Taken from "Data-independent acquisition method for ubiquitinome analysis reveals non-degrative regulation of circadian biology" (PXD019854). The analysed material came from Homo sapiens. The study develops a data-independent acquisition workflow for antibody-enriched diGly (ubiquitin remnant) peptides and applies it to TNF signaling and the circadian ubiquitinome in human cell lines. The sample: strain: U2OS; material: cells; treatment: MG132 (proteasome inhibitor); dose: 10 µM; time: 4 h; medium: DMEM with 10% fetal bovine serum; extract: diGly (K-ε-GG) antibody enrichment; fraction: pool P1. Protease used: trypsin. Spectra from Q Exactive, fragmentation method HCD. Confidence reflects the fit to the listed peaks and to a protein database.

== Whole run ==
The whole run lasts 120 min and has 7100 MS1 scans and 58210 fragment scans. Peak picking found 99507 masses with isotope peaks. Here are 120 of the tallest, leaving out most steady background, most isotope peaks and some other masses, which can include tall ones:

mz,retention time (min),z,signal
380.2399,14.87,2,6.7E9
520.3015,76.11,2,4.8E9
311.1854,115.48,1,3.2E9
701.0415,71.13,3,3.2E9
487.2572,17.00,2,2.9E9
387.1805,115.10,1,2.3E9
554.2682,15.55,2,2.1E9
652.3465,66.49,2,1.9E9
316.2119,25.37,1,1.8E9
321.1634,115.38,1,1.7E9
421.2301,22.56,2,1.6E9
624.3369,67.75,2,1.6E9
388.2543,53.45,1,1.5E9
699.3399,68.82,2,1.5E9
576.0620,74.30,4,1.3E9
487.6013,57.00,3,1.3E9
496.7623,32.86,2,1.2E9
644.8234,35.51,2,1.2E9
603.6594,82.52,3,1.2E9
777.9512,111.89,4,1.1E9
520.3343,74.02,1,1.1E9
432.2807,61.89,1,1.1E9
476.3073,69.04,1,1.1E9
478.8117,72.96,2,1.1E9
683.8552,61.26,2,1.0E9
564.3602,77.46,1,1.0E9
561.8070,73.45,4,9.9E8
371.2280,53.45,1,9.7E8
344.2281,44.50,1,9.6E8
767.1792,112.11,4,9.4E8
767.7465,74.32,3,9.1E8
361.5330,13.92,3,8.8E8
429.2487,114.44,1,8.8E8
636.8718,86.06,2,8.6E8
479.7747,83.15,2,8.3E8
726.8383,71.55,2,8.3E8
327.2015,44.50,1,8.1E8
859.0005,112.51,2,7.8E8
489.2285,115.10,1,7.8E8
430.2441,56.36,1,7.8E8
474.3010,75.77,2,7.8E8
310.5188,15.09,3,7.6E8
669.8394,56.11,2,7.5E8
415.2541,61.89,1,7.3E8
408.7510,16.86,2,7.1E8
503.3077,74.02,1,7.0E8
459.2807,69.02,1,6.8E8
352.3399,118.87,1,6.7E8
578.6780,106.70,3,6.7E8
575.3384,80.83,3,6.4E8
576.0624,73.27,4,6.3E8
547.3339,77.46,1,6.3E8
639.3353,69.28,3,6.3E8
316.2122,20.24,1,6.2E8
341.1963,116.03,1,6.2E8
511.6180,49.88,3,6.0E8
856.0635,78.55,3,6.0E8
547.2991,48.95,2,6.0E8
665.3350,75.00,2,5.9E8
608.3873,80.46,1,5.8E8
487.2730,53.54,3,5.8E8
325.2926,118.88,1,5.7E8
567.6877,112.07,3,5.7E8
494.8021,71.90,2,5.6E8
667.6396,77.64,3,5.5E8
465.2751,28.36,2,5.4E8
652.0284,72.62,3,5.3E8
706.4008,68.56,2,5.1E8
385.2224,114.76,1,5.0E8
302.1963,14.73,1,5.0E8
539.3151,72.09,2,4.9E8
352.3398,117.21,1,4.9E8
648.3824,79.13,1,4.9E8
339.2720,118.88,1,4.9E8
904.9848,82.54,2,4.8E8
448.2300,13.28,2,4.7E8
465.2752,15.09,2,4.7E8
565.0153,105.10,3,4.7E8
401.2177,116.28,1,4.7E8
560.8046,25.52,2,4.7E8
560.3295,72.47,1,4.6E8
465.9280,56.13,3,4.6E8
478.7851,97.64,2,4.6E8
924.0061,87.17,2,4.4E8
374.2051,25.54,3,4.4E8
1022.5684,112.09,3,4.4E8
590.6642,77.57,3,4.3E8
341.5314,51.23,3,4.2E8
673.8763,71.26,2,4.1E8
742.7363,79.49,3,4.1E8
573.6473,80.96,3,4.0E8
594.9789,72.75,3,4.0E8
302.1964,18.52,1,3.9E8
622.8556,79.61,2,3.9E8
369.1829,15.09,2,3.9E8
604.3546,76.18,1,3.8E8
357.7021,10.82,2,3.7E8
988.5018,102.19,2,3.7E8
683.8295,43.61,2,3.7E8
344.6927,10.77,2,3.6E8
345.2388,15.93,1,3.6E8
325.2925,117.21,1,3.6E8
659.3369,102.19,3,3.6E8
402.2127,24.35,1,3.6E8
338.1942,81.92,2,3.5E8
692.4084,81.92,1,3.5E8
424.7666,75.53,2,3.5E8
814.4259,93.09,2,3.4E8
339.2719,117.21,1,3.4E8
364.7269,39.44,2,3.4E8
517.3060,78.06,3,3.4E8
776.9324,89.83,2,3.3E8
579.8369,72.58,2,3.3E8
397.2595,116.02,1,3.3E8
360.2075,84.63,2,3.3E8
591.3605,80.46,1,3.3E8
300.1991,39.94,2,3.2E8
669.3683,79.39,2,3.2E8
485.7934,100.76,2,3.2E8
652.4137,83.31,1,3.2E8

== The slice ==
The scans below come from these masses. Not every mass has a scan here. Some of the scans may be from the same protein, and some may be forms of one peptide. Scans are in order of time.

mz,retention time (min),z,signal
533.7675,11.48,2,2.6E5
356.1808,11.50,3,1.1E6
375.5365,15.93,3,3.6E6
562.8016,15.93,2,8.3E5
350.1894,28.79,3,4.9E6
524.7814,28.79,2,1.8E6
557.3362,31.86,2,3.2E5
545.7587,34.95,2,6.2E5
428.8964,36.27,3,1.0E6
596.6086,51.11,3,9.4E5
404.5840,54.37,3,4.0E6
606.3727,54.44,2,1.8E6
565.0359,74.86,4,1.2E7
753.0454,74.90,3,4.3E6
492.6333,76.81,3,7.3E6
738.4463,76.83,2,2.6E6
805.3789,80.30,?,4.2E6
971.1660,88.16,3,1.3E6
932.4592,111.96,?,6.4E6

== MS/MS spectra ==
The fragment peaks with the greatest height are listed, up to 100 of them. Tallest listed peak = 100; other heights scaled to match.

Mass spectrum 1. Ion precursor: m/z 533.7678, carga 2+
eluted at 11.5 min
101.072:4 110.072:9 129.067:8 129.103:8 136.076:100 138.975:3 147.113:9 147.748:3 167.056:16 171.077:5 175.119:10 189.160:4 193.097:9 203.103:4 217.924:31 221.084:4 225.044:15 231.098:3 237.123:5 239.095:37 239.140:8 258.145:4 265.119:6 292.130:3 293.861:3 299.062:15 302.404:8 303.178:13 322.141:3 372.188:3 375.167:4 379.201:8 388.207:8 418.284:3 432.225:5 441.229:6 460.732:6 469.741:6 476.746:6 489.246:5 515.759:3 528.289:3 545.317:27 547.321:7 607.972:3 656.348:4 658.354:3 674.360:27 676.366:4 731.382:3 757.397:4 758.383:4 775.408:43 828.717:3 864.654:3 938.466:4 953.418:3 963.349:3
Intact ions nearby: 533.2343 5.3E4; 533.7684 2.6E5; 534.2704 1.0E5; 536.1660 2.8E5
Interpreted peaks:
  101.072 a2
  129.067 b2
  136.076 imm(Y)
  175.119 y1
  203.103 int. TE-CO
  231.098 int. TE
  237.123 int. YT-CO
  265.119 int. YT
  292.130 b3
  303.178 y2
  322.141 int. GYT
  372.188 int. EK[GG]
  375.167 b4-H2O
  379.201 y5-H2O++
  388.207 y5++
  460.732 y6-H2O++
  469.741 y6++
  489.246 y7-H2O++
  528.289 y3-NH3
  545.317 y3
  656.348 y4-H2O
  674.360 y4
  757.397 y5-H2O
  758.383 y5-NH3
  775.408 y5
  938.466 y6
First choice: AGYTEK[GG]QR [0.99]
Protein: Ephrin type-A receptor 2 (EPHA2, P29317)

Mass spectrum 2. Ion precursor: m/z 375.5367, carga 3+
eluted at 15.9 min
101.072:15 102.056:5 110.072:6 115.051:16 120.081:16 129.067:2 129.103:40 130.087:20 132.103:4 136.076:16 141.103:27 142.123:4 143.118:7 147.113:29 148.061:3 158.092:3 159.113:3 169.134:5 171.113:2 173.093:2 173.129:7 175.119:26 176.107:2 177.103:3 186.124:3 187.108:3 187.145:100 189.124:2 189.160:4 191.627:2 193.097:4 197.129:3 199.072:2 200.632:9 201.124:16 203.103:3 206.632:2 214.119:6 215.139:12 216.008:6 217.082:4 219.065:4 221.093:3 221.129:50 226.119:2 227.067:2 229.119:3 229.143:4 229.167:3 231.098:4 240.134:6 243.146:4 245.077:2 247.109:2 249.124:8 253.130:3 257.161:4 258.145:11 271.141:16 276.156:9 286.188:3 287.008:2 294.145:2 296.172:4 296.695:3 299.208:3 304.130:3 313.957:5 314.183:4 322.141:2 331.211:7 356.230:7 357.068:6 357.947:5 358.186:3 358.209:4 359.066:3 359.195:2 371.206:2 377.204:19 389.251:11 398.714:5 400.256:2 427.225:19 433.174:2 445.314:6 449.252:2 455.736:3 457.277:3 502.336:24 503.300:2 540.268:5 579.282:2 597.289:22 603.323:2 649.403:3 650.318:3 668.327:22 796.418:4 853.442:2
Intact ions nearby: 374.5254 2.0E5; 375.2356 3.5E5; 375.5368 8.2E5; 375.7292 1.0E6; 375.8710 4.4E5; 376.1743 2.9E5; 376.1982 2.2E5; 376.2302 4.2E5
Interpreted peaks:
  102.056 imm(E)
  129.103 y1-H2O
  130.087 y1-NH3
  136.076 imm(Y)
  147.113 y1
  187.145 a2
  197.129 b2-H2O
  215.139 b2
  229.143 b3++
  258.145 y2-H2O
  276.156 y2
  304.130 int. GYT-H2O
  322.141 int. GYT
  359.195 y3-H2O
  371.206 int. K[GG]AG
  377.204 y3
  455.736 y7++
  457.277 b3
  540.268 y4
  579.282 y5-H2O
  597.289 y5
  650.318 y6-H2O
  668.327 y6
First choice: TLK[GG]AGYTEK [0.99]
Protein: Ephrin type-A receptor 2 (EPHA2, P29317)

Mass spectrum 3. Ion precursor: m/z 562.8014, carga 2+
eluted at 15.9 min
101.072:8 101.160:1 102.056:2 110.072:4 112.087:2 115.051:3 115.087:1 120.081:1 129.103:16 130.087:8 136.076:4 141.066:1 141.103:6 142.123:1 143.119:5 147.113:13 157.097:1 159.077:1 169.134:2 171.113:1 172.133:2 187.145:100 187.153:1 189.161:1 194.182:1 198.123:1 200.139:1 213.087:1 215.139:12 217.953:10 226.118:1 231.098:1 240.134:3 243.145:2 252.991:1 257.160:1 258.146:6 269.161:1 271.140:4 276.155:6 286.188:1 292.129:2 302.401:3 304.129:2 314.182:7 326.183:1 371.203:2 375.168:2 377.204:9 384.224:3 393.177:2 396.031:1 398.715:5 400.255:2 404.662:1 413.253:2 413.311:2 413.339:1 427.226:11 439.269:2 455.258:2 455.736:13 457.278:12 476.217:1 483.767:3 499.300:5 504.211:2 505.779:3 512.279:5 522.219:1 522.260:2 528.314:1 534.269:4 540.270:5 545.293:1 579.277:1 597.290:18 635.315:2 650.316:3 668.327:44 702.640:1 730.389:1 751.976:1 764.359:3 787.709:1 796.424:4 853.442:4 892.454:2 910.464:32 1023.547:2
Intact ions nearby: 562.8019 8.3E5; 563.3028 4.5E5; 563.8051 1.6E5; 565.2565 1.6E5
The same neutral mass as scan 2, in a different charge state and at about the same time. The peaks in common include that scan's b3, y1, y2, y3, y4, y5, y6 and y7++.
Interpreted peaks:
  102.056 imm(E)
  129.103 y1-H2O
  130.087 y1-NH3
  136.076 imm(Y)
  147.113 y1
  187.145 a2
  213.087 int. TE-H2O
  215.139 b2
  231.098 int. TE
  258.146 y2-H2O
  276.155 y2
  286.188 int. K[GG]A-CO
  292.129 int. AGY
  314.182 int. K[GG]A
  371.203 int. K[GG]AG
  377.204 y3
  393.177 int. AGYT
  439.269 b3-H2O
  455.736 y7++
  457.278 b3
  512.279 y8++
  522.260 y4-H2O
  528.314 b4
  534.269 int. K[GG]AGY
  540.270 y4
  579.277 y5-H2O
  597.290 y5
  650.316 y6-H2O
  668.327 y6
  730.389 b6-H2O
  892.454 y7-H2O
  910.464 y7
  1023.547 y8
First choice: TLK[GG]AGYTEK [0.99]
Protein: Ephrin type-A receptor 2 (EPHA2, P29317)

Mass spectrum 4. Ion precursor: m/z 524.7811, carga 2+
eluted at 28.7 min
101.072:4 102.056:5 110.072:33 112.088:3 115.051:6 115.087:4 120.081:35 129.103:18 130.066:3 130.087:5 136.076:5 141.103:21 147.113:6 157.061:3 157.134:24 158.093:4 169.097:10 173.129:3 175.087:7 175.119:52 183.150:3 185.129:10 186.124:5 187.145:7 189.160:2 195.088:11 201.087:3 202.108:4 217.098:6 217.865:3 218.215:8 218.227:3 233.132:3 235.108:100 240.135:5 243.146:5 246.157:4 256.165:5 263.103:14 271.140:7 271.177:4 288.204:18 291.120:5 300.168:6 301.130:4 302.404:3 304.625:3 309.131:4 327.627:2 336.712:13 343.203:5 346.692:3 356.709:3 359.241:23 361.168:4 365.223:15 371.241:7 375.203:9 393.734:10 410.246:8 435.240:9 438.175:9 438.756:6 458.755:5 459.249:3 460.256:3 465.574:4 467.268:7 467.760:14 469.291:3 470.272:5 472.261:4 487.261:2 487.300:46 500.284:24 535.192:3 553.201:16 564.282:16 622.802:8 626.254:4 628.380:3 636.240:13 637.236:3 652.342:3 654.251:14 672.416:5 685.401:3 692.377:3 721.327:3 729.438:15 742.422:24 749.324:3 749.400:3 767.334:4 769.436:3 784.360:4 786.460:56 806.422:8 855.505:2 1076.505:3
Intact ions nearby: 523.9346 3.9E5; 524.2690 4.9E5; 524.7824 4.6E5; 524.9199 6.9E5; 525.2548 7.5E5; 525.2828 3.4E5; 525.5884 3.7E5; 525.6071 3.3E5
Interpreted peaks:
  101.072 imm(Q)
  112.088 imm(R-NH3)
  120.081 imm(F)
  157.134 int. AL-CO
  158.093 y1-NH3
  175.119 y1
  185.129 int. AL
  235.108 a2
  263.103 b2
  271.177 y2-NH3
  288.204 y2
  300.168 int. GK[GG]
  356.709 y5-NH3++
  359.241 y3
  365.223 y5++
  393.734 y6++
  458.755 y7-NH3++
  467.268 y7++
  469.291 y4-H2O
  470.272 y4-NH3
  487.300 y4
  729.438 y5
  769.436 y6-NH3
  786.460 y6
First choice: DFGK[GG]QALR [0.99]
Protein: Alpha-1,3-mannosyl-glycoprotein 4-beta-N-acetylglucosaminyltransferase B (MGAT4B, Q9UQ53)

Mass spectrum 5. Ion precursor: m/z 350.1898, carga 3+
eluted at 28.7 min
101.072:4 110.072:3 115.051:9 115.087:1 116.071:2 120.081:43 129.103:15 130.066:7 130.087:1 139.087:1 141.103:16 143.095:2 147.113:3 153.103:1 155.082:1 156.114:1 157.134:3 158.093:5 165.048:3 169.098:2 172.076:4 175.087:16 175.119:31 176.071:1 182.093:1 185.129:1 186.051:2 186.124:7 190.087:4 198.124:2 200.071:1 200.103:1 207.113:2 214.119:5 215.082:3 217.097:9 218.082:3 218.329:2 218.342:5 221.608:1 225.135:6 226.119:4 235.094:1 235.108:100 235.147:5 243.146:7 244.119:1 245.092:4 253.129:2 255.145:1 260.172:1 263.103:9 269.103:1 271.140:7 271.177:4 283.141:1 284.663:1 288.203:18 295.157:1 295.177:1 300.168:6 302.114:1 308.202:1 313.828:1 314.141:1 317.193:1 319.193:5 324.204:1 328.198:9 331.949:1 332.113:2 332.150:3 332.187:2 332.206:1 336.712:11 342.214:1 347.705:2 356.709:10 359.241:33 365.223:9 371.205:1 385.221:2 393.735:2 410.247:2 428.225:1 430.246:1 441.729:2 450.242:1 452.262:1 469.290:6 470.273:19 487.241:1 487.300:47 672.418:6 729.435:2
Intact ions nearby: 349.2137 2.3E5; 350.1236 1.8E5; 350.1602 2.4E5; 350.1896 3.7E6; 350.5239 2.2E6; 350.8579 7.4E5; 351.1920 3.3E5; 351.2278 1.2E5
The same neutral mass as scan 4, in a different charge state and at about the same time. The peaks in common include that scan's b2, y1, y2, y3, y4, y5, y5++ and y6++.
Interpreted peaks:
  101.072 imm(Q)
  120.081 imm(F)
  157.134 int. AL-CO
  158.093 y1-NH3
  175.119 y1
  185.129 int. AL
  200.103 int. QA
  235.108 a2
  245.092 b2-H2O
  263.103 b2
  271.177 y2-NH3
  288.203 y2
  300.168 int. GK[GG]
  302.114 b3-H2O
  342.214 y3-NH3
  356.709 y5-NH3++
  359.241 y3
  365.223 y5++
  371.205 int. K[GG]Q
  385.221 y6-NH3++
  393.735 y6++
  428.225 int. GK[GG]Q
  469.290 y4-H2O
  470.273 y4-NH3
  487.300 y4
  729.435 y5
First choice: DFGK[GG]QALR [0.99]
Protein: Alpha-1,3-mannosyl-glycoprotein 4-beta-N-acetylglucosaminyltransferase B (MGAT4B, Q9UQ53)

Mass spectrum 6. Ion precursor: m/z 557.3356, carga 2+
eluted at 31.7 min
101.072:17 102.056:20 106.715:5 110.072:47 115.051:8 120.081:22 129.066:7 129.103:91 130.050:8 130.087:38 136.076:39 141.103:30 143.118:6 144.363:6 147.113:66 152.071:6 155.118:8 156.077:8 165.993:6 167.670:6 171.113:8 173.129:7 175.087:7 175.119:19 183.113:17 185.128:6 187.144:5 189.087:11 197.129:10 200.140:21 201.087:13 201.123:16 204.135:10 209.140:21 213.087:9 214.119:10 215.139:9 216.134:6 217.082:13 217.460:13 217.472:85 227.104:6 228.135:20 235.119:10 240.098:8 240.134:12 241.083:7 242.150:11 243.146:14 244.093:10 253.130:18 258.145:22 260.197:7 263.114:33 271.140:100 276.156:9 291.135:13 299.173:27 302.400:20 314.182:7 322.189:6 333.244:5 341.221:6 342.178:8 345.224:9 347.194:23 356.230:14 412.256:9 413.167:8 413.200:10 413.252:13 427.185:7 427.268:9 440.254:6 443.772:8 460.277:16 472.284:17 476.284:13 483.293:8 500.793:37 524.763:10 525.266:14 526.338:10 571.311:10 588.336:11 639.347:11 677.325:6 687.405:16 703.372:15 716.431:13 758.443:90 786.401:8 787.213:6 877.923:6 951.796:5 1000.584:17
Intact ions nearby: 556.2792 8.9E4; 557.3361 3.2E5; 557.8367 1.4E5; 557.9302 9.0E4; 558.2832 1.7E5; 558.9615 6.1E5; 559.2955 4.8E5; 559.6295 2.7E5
Interpreted peaks:
  101.072 imm(Q)
  102.056 imm(E)
  129.103 y1-H2O
  130.087 y1-NH3
  147.113 y1
  258.145 y2-H2O
  276.156 y2
  299.173 int. AVQ
  341.221 int. VQL
  347.194 y3
  356.230 b2
  412.256 int. AVQL
  413.252 int. K[GG]AV
  427.268 b3
  460.277 y4
  500.793 y8++
  526.338 b4
  571.311 y5-NH3
  588.336 y5
  687.405 y6
  758.443 y7
  1000.584 y8
First choice: IK[GG]AVQLAEK [0.99]
Protein: Mannosyl-oligosaccharide 1,2-alpha-mannosidase IB (MAN1A2, O60476)

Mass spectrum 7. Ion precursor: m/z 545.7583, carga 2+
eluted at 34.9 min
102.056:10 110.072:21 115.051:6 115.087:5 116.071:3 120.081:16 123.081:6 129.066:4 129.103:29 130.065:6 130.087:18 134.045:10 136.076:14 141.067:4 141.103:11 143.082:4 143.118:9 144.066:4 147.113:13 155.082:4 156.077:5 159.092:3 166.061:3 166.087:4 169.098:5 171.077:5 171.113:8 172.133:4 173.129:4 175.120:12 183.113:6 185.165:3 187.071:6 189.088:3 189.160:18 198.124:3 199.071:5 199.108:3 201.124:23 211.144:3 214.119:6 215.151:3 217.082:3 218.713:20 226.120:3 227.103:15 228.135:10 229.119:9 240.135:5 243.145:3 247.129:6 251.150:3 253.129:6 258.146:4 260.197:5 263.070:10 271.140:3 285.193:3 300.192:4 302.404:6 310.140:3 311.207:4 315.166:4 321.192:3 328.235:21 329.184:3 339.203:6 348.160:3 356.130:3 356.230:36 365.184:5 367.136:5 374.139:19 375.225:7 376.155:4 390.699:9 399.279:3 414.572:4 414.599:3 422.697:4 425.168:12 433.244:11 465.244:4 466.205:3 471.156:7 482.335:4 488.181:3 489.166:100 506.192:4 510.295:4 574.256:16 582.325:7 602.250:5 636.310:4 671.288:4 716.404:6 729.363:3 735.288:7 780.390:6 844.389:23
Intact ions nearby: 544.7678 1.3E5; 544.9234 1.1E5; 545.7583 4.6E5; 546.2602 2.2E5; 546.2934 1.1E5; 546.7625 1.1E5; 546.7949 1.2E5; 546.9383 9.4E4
Interpreted peaks:
  102.056 imm(E)
  134.045 y1
  215.151 a1
  229.119 y2-H2O
  247.129 y2
  328.235 a2
  339.203 b2-NH3
  356.230 b2
  365.184 b5++
  422.697 b6++
  582.325 b4
  671.288 y6-CH4SO
  729.363 b5
  735.288 y6
  780.390 b6-CH4SO
  844.389 b6
First choice: K[GG]LPEM[Oxidation]DID [0.99]
Protein: Heat shock 70 kDa protein 4 (HSPA4, P34932)

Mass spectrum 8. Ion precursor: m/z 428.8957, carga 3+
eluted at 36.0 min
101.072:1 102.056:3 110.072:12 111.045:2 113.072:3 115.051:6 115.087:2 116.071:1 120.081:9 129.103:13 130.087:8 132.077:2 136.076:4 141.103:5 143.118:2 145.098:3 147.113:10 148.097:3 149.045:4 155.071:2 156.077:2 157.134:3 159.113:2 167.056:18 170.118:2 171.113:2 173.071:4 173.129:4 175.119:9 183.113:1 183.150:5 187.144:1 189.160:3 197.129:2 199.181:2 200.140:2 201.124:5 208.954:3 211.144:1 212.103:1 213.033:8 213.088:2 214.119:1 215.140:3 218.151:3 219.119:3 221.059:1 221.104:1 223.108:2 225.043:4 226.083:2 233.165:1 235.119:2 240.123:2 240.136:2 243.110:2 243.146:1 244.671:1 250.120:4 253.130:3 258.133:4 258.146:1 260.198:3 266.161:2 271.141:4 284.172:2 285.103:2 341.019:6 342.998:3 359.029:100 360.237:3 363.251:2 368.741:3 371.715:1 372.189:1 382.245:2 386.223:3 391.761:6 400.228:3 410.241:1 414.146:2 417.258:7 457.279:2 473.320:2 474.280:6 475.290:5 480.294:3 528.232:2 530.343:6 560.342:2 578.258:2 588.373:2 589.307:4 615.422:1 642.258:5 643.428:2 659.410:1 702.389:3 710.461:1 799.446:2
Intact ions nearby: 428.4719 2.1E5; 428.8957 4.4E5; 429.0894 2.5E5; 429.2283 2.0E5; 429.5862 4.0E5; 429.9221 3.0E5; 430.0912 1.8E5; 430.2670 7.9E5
Interpreted peaks:
  102.056 imm(E)
  110.072 imm(H)
  175.119 y1
  221.104 b2-CH4SO
  285.103 b2
  400.228 y2-NH3
  414.146 b3
  417.258 y2
  530.343 y3
  578.258 b5-CH4SO
  642.258 b5
  643.428 y4
First choice: HM[Oxidation]EIDIIK[GG]R [0.90]
Protein: Vacuolar protein sorting-associated protein 26B (VPS26B, Q4G0F5)

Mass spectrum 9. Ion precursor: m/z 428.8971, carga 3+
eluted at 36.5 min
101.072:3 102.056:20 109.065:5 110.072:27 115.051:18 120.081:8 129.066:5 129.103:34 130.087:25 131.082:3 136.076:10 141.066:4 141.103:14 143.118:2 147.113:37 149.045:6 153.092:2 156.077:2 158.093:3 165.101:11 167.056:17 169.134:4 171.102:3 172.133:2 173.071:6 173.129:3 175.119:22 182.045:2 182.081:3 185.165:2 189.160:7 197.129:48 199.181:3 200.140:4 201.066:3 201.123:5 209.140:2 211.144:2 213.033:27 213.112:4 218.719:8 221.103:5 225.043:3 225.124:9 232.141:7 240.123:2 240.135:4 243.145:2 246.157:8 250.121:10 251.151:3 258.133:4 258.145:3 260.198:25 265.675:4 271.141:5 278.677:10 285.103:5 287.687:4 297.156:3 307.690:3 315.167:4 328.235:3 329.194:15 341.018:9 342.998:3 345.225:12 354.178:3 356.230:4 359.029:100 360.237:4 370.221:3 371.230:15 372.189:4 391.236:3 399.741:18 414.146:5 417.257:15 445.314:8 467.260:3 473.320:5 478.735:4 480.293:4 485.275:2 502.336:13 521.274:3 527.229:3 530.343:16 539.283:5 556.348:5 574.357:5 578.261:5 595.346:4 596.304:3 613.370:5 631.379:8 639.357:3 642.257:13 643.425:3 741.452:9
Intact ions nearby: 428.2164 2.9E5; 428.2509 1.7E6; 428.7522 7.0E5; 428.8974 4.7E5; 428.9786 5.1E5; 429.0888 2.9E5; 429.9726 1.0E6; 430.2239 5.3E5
Same precursor as scan 8. The peaks in common include scan 8's b2, b3, b5, y1, y2, y3 and y4.
Interpreted peaks:
  102.056 imm(E)
  110.072 imm(H)
  158.093 y1-NH3
  175.119 y1
  221.103 b2-CH4SO
  265.675 y3++
  285.103 b2
  414.146 b3
  417.257 y2
  527.229 b4
  530.343 y3
  578.261 b5-CH4SO
  642.257 b5
  643.425 y4
First choice: HM[Oxidation]EIDIIK[GG]R [0.90]
Protein: Vacuolar protein sorting-associated protein 26B (VPS26B, Q4G0F5)

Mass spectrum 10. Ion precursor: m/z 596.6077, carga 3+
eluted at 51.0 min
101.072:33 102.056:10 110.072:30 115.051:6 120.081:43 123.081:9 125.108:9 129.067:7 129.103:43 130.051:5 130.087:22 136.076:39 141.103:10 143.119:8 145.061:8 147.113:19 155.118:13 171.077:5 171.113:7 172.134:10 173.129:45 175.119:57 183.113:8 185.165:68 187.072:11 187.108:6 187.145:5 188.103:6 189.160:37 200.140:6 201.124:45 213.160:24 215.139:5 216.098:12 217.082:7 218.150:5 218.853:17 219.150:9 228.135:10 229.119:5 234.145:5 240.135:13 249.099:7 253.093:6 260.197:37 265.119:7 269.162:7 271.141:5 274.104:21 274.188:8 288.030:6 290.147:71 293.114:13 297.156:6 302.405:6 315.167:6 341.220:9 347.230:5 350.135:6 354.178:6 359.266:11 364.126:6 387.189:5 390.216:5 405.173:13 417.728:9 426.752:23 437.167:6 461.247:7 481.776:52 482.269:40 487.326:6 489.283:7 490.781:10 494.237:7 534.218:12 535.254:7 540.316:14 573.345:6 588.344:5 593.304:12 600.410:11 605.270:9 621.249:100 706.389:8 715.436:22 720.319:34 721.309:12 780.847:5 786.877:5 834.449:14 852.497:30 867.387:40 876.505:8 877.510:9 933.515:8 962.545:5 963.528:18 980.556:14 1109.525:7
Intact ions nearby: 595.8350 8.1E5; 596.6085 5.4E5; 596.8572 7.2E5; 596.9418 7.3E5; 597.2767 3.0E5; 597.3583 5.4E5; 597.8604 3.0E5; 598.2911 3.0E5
Interpreted peaks:
  102.056 imm(E)
  120.081 imm(F)
  136.076 imm(Y)
  173.129 a2
  175.119 y1
  183.113 b2-H2O
  201.124 b2
  240.135 b3-H2O
  274.104 int. SGE
  290.147 y2
  350.135 int. GEY
  387.189 b4
  405.173 y3
  437.167 int. SGEY
  489.283 int. K[GG]FV
  534.218 y4
  535.254 int. YEK[GG]
  621.249 y5
  720.319 y6
  867.387 y7
  1109.525 y8
First choice: LSGEYEK[GG]FVSEDDR [0.99]
Protein: Heat shock 70 kDa protein 4 (HSPA4, P34932)

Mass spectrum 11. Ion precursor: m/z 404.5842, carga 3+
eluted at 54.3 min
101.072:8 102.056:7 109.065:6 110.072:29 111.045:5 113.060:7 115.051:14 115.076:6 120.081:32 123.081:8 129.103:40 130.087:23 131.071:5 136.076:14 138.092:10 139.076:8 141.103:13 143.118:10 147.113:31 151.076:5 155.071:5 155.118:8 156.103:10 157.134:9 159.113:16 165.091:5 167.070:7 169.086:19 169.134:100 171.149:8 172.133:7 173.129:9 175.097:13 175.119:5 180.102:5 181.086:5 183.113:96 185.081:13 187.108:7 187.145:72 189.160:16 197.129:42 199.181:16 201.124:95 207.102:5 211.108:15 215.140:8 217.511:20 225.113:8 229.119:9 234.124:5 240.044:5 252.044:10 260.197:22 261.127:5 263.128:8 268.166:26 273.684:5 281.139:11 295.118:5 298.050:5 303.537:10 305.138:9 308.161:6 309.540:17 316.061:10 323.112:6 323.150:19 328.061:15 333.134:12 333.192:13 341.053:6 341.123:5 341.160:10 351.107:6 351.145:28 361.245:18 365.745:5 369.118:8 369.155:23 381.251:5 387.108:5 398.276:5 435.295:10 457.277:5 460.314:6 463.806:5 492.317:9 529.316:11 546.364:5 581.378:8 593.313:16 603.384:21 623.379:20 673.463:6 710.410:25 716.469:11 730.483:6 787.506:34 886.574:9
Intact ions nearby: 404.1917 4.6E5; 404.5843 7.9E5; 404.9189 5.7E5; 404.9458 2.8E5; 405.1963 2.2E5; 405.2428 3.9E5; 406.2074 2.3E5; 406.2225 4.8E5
Interpreted peaks:
  102.056 a1
  129.103 y1-H2O
  130.087 y1-NH3
  147.113 y1
  201.124 a2
  211.108 b2-H2O
  229.119 b2
  260.197 y2
  268.166 int. PVA
  308.161 b3-H2O
  361.245 y3
  381.251 int. PVAI
  457.277 int. IK[GG]T
  492.317 y8++
  603.384 y4
  716.469 y5
  787.506 y6
  886.574 y7
First choice: EVPVAIK[GG]TLK [0.99]
Protein: Ephrin type-A receptor 2 (EPHA2, P29317)

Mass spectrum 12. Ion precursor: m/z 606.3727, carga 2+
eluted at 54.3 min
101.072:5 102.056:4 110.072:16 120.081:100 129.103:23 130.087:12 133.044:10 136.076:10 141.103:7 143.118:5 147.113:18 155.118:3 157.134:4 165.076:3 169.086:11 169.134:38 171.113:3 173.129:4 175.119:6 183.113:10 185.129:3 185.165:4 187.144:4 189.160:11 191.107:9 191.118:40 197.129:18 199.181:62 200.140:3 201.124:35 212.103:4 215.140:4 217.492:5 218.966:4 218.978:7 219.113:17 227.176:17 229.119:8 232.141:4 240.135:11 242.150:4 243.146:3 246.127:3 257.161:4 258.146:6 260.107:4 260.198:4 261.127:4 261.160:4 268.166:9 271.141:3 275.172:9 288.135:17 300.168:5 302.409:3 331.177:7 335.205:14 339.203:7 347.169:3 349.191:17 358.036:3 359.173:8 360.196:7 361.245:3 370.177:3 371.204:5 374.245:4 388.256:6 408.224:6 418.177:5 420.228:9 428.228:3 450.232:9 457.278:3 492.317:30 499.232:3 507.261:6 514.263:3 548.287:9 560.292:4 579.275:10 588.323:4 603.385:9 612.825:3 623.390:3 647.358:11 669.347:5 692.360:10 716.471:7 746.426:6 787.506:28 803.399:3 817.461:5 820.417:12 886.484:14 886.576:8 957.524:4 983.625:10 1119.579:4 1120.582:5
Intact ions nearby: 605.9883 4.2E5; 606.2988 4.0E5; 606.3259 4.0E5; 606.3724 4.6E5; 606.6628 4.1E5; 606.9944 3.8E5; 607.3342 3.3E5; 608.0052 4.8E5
Same neutral mass as scan 11, in a different charge state and at about the same time. The peaks in common include that scan's y1, y2, y3, y4, y5, y6, y7 and y8++.
Interpreted peaks:
  102.056 a1
  129.103 y1-H2O
  130.087 y1-NH3
  147.113 y1
  201.124 a2
  229.119 b2
  260.198 y2
  361.245 y3
  492.317 y8++
  603.385 y4
  716.471 y5
  787.506 y6
  886.576 y7
  983.625 y8
First choice: EVPVAIK[GG]TLK [0.99]
Protein: Ephrin type-A receptor 2 (EPHA2, P29317)

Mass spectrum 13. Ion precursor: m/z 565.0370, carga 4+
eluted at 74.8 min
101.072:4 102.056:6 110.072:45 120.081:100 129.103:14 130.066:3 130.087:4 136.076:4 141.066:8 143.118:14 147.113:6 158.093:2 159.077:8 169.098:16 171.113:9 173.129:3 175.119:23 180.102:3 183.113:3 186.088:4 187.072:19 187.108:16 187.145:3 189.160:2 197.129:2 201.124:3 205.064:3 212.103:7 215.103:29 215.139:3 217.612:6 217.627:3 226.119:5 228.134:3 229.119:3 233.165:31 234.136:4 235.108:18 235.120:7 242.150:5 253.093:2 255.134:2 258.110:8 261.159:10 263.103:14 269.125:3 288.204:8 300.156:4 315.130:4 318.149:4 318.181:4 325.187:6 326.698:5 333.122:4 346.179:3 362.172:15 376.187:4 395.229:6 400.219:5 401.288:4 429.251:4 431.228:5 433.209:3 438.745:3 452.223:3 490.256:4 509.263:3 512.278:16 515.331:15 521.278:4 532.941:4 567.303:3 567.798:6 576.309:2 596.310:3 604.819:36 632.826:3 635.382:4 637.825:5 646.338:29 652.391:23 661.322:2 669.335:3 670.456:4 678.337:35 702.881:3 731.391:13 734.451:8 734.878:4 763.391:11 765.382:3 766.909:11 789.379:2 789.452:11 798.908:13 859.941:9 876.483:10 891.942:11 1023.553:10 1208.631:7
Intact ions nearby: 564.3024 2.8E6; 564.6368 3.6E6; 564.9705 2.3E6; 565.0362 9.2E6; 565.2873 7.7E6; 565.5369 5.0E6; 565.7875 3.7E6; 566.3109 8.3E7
Interpreted peaks:
  101.072 imm(Q)
  102.056 imm(E)
  110.072 imm(H)
  120.081 imm(F)
  143.118 int. LG-CO
  158.093 y1-NH3
  159.077 int. GE-CO
  171.113 int. LG
  175.119 y1
  186.088 int. GQ
  187.072 int. GE
  187.108 a2
  205.064 int. M[Oxidation]G
  215.103 b2
  228.134 int. NI
  233.165 int. FL-CO
  235.108 int. FS
  242.150 int. AGI
  258.110 int. GEA
  261.159 int. FL
  263.103 int. DF
  288.204 y2
  300.156 int. LGE
  315.130 int. GEAG
  318.149 int. GIM[Oxidation]
  318.181 int. FLG
  326.698 y5++
  333.122 int. M[Oxidation]GQ
  362.172 b3
  376.187 int. DFL
  395.229 y6++
  401.288 y3
  433.209 int. DFLG
  438.745 y7++
  490.256 y12+++
  509.263 y13+++
  512.278 y8++
  515.331 y4
  532.941 y14+++
  567.303 y9-H2O++
  567.798 y9-NH3++
  576.309 y9++
  596.310 y10-NH3++
  604.819 y10++
  646.338 y11-CH4SO++
  652.391 y5
  661.322 b6
  669.335 y11-H2O++
  678.337 y11++
  702.881 y12-CH4SO++
  731.391 y13-CH4SO++
  734.878 y12++
  763.391 y13++
  766.909 y14-CH4SO++
  789.379 b8
  789.452 y6
  798.908 y14++
  859.941 y16-CH4SO++
  876.483 y7
  891.942 y16++
  1023.553 y8
  1208.631 y10
First choice: VDFLGEAGIM[Oxidation]GQFSHHNIIR [0.99]
Protein: Ephrin type-A receptor 2 (EPHA2, P29317)

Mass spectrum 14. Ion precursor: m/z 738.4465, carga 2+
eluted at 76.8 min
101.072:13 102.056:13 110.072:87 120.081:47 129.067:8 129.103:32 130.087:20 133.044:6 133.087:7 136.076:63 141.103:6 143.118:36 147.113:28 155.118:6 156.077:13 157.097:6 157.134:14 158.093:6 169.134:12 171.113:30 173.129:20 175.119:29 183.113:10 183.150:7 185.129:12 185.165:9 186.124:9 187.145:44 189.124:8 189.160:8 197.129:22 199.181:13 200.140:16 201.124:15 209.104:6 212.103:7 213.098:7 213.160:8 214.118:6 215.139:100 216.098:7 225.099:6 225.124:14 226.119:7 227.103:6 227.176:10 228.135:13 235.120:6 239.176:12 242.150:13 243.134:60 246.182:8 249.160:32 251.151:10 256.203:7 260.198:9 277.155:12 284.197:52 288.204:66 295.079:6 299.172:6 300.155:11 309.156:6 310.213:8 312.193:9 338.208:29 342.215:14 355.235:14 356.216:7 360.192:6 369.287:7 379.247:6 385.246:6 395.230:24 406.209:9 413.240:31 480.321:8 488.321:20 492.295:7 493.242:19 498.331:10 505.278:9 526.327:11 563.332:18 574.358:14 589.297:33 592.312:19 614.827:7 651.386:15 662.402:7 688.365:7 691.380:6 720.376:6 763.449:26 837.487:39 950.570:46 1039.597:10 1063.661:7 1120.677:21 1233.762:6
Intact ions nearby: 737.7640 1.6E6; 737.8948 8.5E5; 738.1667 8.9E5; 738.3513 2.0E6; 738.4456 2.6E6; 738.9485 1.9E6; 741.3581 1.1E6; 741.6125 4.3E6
Interpreted peaks:
  102.056 a1
  129.103 y1-H2O
  130.087 y1-NH3
  136.076 imm(Y)
  147.113 y1
  215.139 a2
  225.124 b2-H2O
  243.134 b2
  246.182 y2
  284.197 int. ILG
  338.208 b3-H2O
  356.216 b3
  385.246 a4
  395.230 b4-H2O
  413.240 b4
  488.321 y3
  493.242 int. SYK[GG]
  498.331 a5
  505.278 int. YK[GG]V
  526.327 b5
  592.312 int. VSYK[GG]
  651.386 y4
  837.487 y6
  950.570 y7
  1063.661 y8
  1120.677 y9
  1233.762 y10
First choice: EILGIIVSYK[GG]VK [0.99]
Protein: Beta-arrestin-1 (ARRB1, P49407)

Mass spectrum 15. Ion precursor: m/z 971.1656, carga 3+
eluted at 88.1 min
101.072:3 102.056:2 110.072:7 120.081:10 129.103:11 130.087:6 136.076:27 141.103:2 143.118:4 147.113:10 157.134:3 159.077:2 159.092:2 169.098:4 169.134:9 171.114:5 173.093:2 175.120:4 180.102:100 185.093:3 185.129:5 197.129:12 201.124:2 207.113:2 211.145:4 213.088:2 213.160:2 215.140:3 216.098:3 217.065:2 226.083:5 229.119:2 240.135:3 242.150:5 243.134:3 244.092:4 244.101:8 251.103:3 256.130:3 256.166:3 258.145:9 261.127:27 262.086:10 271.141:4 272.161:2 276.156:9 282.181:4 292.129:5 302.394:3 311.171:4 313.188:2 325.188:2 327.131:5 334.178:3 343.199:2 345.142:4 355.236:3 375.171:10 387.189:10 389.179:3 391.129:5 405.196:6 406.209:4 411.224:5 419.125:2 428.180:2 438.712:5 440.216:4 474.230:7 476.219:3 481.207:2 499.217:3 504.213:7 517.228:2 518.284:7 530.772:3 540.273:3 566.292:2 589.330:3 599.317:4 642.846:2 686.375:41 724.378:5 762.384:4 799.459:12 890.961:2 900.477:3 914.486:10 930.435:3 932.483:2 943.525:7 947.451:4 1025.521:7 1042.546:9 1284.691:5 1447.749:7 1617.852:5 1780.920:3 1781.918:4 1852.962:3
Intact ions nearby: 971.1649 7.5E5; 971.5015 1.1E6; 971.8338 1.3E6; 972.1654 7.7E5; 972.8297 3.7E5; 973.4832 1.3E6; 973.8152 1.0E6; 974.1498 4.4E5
Interpreted peaks:
  101.072 imm(Q)
  102.056 imm(E)
  129.103 y1-H2O
  130.087 y1-NH3
  136.076 imm(Y)
  147.113 y1
  197.129 b2-CH4SO
  242.150 int. AVA
  256.166 int. ALA
  258.145 y2-H2O
  261.127 b2
  272.161 int. TAV
  276.156 y2
  282.181 int. LPA
  292.129 int. AYG
  311.171 b3-CH4SO
  327.131 int. NET-H2O
  334.178 int. YGI
  343.199 int. TAVA
  345.142 int. NET
  355.236 int. AVAL
  375.171 b3
  387.189 y3-H2O
  391.129 int. M[Oxidation]NE
  405.196 y3
  411.224 int. PALE
  440.216 b4-CH4SO
  476.219 a4
  504.213 b4
  518.284 y4
  599.317 int. K[GG]QDL
  642.846 y10++
  686.375 y6
  724.378 y11++
  799.459 y7
  890.961 y14++
  914.486 y8
  930.435 b9-NH3
  947.451 b9
  1025.521 y9-NH3
  1042.546 y9
  1284.691 y10
  1447.749 y11
  1617.852 y13
  1780.920 y14
  1781.918 y14 13C
First choice: LM[Oxidation]NETTAVALAYGIYK[GG]QDLPALEEK [0.99]
Protein: Heat shock 70 kDa protein 4 (HSPA4, P34932)

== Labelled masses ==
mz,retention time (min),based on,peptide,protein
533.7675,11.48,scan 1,AGYTEK[GG]QR,EPHA2
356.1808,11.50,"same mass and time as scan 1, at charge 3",AGYTEK[GG]QR,EPHA2
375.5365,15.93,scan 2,TLK[GG]AGYTEK,EPHA2
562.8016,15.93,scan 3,TLK[GG]AGYTEK,EPHA2
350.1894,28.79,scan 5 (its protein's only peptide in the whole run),DFGK[GG]QALR,MGAT4B (rests on one peptide)
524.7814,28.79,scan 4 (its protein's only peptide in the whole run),DFGK[GG]QALR,MGAT4B (rests on one peptide)
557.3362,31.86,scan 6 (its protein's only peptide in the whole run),IK[GG]AVQLAEK,MAN1A2 (rests on one peptide)
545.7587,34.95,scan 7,K[GG]LPEM[Oxidation]DID,HSPA4
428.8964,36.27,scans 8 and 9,HM[Oxidation]EIDIIK[GG]R,VPS26B
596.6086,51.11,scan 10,LSGEYEK[GG]FVSEDDR,HSPA4
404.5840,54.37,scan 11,EVPVAIK[GG]TLK,EPHA2
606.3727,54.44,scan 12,EVPVAIK[GG]TLK,EPHA2
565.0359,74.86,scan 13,VDFLGEAGIM[Oxidation]GQFSHHNIIR,EPHA2
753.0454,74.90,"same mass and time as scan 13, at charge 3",VDFLGEAGIM[Oxidation]GQFSHHNIIR,EPHA2
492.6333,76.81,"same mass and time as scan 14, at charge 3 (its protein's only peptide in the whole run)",EILGIIVSYK[GG]VK,ARRB1 (rests on one peptide)
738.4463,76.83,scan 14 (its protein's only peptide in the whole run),EILGIIVSYK[GG]VK,ARRB1 (rests on one peptide)
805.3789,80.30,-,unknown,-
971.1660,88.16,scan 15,LM[Oxidation]NETTAVALAYGIYK[GG]QDLPALEEK,HSPA4
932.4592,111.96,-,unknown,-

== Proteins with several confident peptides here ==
- Scans 1, 2, 3, 11, 12 and 13: 4 peptides of Ephrin type-A receptor 2 (EPHA2, P29317). These scans cover residues 640-677 of its 976 residues.
- Scans 7, 10 and 15: 3 peptides of Heat shock 70 kDa protein 4 (HSPA4, P34932). These scans cover residues 170-194, 632-645 and 833-840 of its 840 residues.